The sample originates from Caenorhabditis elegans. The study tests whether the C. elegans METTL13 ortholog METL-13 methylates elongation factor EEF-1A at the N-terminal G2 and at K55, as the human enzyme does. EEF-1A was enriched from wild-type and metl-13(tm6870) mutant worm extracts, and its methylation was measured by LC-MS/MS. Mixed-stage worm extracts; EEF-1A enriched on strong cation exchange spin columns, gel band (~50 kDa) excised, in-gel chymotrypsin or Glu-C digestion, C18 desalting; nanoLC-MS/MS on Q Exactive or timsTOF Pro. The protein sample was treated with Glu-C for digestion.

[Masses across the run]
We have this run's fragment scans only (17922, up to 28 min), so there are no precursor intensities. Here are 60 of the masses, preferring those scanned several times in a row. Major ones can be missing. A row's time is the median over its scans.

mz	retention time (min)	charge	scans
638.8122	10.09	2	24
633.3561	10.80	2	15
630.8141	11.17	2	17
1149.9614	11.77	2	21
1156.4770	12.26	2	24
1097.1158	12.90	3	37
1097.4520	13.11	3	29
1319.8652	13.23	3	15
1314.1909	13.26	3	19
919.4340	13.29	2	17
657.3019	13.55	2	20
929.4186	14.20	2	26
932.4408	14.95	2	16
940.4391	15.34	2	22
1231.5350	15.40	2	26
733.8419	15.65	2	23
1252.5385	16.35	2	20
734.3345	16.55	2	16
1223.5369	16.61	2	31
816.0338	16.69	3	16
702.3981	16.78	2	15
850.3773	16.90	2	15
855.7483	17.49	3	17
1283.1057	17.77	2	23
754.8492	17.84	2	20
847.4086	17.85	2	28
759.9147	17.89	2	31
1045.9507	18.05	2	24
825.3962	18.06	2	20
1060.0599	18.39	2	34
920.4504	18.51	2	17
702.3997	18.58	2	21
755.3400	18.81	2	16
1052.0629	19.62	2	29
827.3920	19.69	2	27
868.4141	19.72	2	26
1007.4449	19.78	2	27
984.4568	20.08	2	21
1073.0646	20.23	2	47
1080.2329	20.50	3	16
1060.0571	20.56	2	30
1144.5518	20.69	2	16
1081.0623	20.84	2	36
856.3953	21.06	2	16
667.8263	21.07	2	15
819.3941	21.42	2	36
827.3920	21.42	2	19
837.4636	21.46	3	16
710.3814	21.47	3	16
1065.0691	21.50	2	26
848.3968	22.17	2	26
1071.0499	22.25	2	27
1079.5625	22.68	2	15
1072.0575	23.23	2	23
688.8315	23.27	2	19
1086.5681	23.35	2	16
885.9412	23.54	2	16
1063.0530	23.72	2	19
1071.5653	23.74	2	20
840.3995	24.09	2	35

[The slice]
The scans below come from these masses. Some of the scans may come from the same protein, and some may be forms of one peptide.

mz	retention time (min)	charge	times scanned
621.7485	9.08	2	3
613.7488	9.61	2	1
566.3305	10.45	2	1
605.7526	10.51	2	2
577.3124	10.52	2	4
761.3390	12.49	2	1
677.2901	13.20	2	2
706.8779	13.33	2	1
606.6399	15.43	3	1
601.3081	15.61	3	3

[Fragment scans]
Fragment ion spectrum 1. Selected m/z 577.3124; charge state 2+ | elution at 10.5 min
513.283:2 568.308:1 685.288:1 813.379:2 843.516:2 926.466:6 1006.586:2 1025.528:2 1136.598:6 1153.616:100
Top candidate: KVIKKMDYE (confidence 0.90)
Interpreted peaks:
ion	m/z
prec-H2O^2	568.31
y5	685.29
y6	813.38
b7	843.52
y7	926.47
b8	1006.59
y8	1025.53

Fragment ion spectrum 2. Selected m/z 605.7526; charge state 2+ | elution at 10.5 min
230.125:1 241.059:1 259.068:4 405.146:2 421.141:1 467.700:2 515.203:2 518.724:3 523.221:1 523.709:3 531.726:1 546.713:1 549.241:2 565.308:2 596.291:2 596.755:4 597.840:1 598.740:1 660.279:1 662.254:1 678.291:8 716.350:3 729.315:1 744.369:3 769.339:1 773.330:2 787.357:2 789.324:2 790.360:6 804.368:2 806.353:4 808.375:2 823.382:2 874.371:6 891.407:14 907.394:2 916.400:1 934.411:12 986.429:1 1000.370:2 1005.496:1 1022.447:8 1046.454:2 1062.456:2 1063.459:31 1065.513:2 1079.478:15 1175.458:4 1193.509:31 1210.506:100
Top candidate: MGMTKEQQEE (confidence 0.99)
Interpreted peaks:
ion	m/z
y4-H2O	515.20
b9-H2O^2	523.22
y9-NH3^2	531.73
prec-H2O^2	596.76
b6-H2O	660.28
y5	662.25
b6	678.29
y6-NH3	773.33
b7-NH3	789.32
y6	790.36
b7	806.35
y7-NH3	874.37
y7	891.41
b8-H2O	916.40
b8	934.41
y8	1022.45
y9-NH3	1062.46
b9	1063.46
y9	1079.48
prec	1210.51

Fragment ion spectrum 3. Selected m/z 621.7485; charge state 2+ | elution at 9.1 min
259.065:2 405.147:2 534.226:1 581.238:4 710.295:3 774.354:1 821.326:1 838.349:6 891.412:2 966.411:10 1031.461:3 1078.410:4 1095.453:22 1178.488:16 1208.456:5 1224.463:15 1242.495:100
Relative to scan 2, the neutral mass is about 31.99 Da heavier. The peaks in common include scan 2's y7. Shifted by that mass: that scan's b6 to 710.30, b7 to 838.35, b8 to 966.41, b9 to 1095.45.
Top candidate: M[+15.9949]GM[+15.9949]TKEQQEE (confidence 0.99)
Interpreted peaks:
ion	m/z
b6	710.30
b7-CH4SO	774.35
b7-NH3	821.33
b7	838.35
y7	891.41
b8	966.41
b9-CH4SO	1031.46
b9	1095.45

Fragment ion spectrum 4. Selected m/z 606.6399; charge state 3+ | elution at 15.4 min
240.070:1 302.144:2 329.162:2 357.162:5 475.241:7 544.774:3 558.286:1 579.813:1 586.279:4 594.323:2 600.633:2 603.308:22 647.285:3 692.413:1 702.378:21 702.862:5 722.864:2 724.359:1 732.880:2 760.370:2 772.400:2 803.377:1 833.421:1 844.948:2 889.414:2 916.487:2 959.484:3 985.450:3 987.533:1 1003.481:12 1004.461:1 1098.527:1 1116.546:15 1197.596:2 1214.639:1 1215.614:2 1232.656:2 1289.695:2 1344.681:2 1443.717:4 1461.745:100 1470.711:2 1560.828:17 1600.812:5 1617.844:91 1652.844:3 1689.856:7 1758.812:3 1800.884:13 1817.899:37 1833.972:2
Top candidate: [+42.0106]-SAGVGDRFGNIVQAKQE (confidence 0.80) / something else (confidence 0.20)
Interpreted peaks:
ion	m/z
internal RFGN	475.24
y10-H2O^2	558.29
y5-NH3	586.28
prec-H2O^3	600.63
y5	603.31
y6	702.38
y12^2	702.86
y13-NH3^2	722.86
y14-NH3^2	772.40
y16^2	844.95
b9	889.41
b10-H2O	985.45
b11-H2O	1098.53
b11	1116.55
b12-H2O	1197.60
b12	1215.61
y11	1289.70
y13-H2O	1443.72
y13	1461.75
y14	1560.83
y15-NH3	1600.81
y15	1617.84
b16-H2O	1652.84

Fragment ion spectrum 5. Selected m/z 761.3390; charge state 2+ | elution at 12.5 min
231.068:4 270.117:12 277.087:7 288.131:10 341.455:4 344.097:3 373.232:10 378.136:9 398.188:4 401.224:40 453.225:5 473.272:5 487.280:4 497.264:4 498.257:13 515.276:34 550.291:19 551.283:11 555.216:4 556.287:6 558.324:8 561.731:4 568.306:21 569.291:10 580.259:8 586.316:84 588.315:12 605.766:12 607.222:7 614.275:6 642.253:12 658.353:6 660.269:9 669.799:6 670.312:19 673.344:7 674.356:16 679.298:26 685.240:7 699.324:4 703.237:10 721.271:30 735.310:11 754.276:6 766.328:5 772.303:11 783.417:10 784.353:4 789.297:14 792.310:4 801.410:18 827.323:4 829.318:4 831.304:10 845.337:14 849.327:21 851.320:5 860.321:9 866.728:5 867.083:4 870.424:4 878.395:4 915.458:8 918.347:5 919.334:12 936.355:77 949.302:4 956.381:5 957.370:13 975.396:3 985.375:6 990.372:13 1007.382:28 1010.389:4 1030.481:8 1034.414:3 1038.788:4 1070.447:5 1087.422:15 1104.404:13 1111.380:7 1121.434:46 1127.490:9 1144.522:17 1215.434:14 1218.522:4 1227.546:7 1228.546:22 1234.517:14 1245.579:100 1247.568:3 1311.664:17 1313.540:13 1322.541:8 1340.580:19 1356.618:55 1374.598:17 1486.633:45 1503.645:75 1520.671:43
Top candidate: STVINASQNDNTEE (confidence 0.99)
Interpreted peaks:
ion	m/z
b5-H2O	497.26
b5-NH3	498.26
b5	515.28
a6	558.32
b6-H2O	568.31
b6-NH3	569.29
b6	586.32
y5	607.22
b7	673.34
y6	721.27
b8	801.41
y7-H2O	831.30
y7	849.33
b9	915.46
y8-H2O	918.35
y8-NH3	919.33
y8	936.36
y9-NH3	990.37
y9	1007.38
b10	1030.48
y10-NH3	1104.40
y10	1121.43
b11-NH3	1127.49
b11	1144.52
b12-H2O	1227.55
b12-NH3	1228.55
y11	1234.52
b12	1245.58
b13-H2O	1356.62
b13	1374.60

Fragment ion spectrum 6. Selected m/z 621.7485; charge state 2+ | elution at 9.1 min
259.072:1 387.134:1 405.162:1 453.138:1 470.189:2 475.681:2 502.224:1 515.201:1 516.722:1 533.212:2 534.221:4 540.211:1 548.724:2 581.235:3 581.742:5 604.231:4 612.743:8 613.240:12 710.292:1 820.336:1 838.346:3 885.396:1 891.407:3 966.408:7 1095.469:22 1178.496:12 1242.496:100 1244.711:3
Same precursor as scan 3 and at about the same time. The peaks in common include that scan's b6, b7, b8 and y7.
Top candidate: M[+15.9949]GM[+15.9949]TKEQQEE (confidence 0.99)
Interpreted peaks:
ion	m/z
y3	405.16
y4-H2O	515.20
y4	533.21
b5	581.24
prec-H2O^2	612.74
prec-NH3^2	613.24
b6	710.29
b7-H2O	820.34
b7	838.35
y7	891.41
b8	966.41
y9	1095.47
prec	1242.50

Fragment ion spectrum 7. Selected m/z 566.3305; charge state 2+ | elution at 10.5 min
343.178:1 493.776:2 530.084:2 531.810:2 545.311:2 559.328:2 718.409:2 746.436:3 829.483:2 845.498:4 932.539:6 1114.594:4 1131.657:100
Top candidate: AKSVAMAGIRK (confidence 0.90)
Interpreted peaks:
ion	m/z
y7	746.44
y8	845.50
y9	932.54

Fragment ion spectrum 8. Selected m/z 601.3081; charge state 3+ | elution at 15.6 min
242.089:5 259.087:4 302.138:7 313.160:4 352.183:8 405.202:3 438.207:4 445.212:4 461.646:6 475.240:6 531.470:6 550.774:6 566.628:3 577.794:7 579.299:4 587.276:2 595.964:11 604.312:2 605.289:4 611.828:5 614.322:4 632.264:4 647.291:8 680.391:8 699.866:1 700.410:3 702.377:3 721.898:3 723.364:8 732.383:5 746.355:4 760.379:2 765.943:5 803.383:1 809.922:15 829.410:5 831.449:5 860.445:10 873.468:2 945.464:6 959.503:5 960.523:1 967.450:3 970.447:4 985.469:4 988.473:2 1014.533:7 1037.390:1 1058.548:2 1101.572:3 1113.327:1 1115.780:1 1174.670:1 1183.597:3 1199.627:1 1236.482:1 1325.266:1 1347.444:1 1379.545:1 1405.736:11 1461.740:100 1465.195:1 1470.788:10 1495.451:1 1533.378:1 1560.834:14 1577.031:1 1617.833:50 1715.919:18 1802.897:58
Top candidate: [+26.0157]-SAGVGDRFGNIVQAKQE (confidence 0.35) / something else (confidence 0.65)
Interpreted peaks:
ion	m/z
internal RFGN	475.24
b11^2	550.77
b14^2	699.87
y6	702.38
b10-NH3	970.45
b12	1199.63
y13	1461.74
y14	1560.83
y15	1617.83

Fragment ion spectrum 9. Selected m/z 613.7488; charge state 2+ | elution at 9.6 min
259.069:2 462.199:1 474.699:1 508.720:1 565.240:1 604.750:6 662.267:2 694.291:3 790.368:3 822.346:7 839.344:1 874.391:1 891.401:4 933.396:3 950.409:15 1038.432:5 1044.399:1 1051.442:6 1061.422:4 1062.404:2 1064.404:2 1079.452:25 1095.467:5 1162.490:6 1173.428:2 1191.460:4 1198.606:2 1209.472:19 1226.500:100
Compared with scan 3, the neutral mass is about 16.00 Da lighter. Recurring here: scan 3's y7. Shifted by that mass: scan 3's b6 to 694.29, b7 to 822.35, b8 to 950.41, b9 to 1079.45.
Top candidate: MGM[+15.9949]TKEQQEE (confidence 0.99)
Interpreted peaks:
ion	m/z
b5	565.24
prec-H2O^2	604.75
y5	662.27
b6	694.29
y6	790.37
b7	822.35
y7-NH3	874.39
y7	891.40
b8-NH3	933.40
b8	950.41
y8	1038.43
b9-H2O	1061.42
b9-NH3	1062.40
b9	1079.45
y9	1095.47
prec	1226.50

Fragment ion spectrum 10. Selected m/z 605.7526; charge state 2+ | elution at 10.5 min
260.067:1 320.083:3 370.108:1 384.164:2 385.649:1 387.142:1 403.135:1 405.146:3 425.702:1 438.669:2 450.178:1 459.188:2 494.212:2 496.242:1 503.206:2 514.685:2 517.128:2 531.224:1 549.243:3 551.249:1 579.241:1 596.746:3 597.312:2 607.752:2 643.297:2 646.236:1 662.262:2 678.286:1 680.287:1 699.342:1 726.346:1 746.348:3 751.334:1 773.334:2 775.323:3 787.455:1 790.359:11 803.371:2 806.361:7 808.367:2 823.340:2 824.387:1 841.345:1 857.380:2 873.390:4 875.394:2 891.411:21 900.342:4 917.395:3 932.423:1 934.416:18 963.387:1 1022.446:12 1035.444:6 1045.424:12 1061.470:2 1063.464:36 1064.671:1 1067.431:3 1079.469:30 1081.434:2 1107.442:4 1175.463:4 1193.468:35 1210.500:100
Same precursor as scan 2 and at about the same time. The peaks in common include that scan's b7, b8, b9, y5, y6, y7, y8 and y9.
Top candidate: MGMTKEQQEE (confidence 0.99)
Interpreted peaks:
ion	m/z
b8-NH3^2	459.19
y8-NH3^2	503.21
y9-H2O^2	531.22
b5	549.24
prec-H2O^2	596.75
y5	662.26
b6	678.29
y6-NH3	773.33
y6	790.36
b7	806.36
y7-H2O	873.39
y7	891.41
b8-NH3	917.40
b8	934.42
y8	1022.45
b9-H2O	1045.42
y9-H2O	1061.47
b9	1063.46
y9	1079.47

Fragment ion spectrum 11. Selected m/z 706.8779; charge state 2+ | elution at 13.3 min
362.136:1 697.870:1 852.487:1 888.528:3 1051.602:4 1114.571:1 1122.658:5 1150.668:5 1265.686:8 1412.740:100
Top candidate: AAGVKKSFVYVDE (confidence 0.90)
Interpreted peaks:
ion	m/z
prec-H2O^2	697.87
b9	888.53
b10	1051.60
y9	1114.57
a11	1122.66
b11	1150.67
b12	1265.69
prec	1412.74

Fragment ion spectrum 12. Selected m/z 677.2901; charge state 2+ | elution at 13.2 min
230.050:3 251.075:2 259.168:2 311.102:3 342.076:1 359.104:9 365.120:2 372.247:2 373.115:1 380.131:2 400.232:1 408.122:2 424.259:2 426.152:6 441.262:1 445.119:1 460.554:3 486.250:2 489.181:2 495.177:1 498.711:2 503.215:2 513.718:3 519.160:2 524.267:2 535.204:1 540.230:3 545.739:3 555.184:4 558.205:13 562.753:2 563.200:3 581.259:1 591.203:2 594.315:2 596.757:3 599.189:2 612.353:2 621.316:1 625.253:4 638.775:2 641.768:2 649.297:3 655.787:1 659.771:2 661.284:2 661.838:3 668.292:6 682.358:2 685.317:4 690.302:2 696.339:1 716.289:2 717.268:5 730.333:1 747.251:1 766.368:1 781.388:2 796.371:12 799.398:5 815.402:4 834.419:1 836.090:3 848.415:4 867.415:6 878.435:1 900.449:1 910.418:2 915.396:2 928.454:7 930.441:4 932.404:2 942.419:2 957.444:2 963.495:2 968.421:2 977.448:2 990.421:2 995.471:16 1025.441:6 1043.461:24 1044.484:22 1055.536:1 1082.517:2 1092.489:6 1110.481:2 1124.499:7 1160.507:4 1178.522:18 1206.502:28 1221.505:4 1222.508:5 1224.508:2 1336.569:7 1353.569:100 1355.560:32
Top candidate: NDEQAKLEDYE (confidence 0.99)
Interpreted peaks:
ion	m/z
y3	426.15
b9-NH3^2	513.72
y4	555.18
b5	558.21
y9^2	562.75
prec-H2O^2	668.29
b7-H2O	781.39
y6	796.37
b7	799.40
y7	867.42
b8-H2O	910.42
b8	928.45
y8-H2O	977.45
y8	995.47
b9-H2O	1025.44
b9	1043.46
y9	1124.50
y10-H2O	1221.51
y10-NH3	1222.51

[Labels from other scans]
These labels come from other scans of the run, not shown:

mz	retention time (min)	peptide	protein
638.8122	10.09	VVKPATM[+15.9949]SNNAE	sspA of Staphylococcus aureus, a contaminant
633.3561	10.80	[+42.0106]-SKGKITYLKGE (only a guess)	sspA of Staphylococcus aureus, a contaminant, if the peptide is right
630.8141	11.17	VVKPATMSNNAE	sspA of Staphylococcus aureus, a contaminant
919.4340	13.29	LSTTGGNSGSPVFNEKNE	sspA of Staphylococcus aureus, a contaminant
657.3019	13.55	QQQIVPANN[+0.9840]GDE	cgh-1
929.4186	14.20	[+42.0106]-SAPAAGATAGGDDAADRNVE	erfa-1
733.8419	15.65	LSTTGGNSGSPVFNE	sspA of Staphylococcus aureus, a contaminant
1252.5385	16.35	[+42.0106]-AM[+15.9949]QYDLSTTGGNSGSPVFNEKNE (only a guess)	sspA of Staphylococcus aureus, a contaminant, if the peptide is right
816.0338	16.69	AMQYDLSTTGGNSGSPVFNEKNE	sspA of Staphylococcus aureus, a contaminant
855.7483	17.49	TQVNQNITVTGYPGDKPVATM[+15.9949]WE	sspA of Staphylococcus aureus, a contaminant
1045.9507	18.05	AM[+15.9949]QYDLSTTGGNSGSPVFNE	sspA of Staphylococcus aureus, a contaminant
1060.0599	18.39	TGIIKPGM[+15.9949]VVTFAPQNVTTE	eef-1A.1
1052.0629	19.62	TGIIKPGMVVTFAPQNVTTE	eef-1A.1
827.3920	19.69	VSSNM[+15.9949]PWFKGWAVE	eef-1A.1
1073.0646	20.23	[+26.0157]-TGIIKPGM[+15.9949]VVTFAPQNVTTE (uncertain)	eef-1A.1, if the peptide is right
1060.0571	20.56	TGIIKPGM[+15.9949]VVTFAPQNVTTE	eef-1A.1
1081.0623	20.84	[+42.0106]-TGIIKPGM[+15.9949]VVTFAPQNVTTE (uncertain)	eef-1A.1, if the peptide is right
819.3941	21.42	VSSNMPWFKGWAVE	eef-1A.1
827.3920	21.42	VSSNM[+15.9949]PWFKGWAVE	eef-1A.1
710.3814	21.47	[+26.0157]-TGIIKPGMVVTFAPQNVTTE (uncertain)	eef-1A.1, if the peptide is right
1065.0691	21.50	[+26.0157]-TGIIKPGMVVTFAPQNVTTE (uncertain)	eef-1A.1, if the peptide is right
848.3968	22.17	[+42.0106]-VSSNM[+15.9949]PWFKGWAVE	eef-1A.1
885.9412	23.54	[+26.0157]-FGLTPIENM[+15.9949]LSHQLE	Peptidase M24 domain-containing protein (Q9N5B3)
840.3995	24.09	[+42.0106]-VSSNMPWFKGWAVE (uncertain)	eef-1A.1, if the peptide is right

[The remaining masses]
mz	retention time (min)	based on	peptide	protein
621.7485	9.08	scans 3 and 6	M[+15.9949]GM[+15.9949]TKEQQEE	tnt-4
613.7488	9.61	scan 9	MGM[+15.9949]TKEQQEE	tnt-4
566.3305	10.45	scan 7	AKSVAMAGIRK	tnt-4
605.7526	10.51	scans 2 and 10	MGMTKEQQEE	tnt-4
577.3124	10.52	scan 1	KVIKKMDYE	tnt-4
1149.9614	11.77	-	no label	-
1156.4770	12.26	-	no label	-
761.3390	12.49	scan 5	STVINASQNDNTEE	tpxl-1
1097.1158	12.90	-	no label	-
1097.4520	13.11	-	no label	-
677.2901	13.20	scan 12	NDEQAKLEDYE	tnt-4
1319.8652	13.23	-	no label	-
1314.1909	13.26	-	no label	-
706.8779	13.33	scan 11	AAGVKKSFVYVDE	iffb-1
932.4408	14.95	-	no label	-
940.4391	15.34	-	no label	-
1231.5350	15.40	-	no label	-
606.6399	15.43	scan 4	[+42.0106]-SAGVGDRFGNIVQAKQE (uncertain)	tnt-4, if the peptide is right
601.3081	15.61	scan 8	[+26.0157]-SAGVGDRFGNIVQAKQE (only a guess)	tnt-4, if the peptide is right
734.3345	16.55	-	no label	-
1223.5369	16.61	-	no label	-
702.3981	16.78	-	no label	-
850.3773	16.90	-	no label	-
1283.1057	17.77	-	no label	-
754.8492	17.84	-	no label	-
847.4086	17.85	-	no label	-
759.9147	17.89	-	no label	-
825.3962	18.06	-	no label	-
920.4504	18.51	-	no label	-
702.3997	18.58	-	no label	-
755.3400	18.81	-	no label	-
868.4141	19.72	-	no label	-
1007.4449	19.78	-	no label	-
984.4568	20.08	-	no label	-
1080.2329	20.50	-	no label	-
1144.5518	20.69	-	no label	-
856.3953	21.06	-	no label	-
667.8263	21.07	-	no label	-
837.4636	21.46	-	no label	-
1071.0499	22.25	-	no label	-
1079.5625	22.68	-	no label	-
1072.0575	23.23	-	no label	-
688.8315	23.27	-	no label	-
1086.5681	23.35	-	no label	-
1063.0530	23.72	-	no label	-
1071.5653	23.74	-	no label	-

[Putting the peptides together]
- Scans 1, 2, 3, 6, 7, 9, 10 and 12: 4 peptides of Troponin T, skeletal muscle (tnt-4, K8ERV5). These scans cover residues 88-98, 211-231 and 353-361 of its 375 residues. Scans 4 and 8 may belong here too.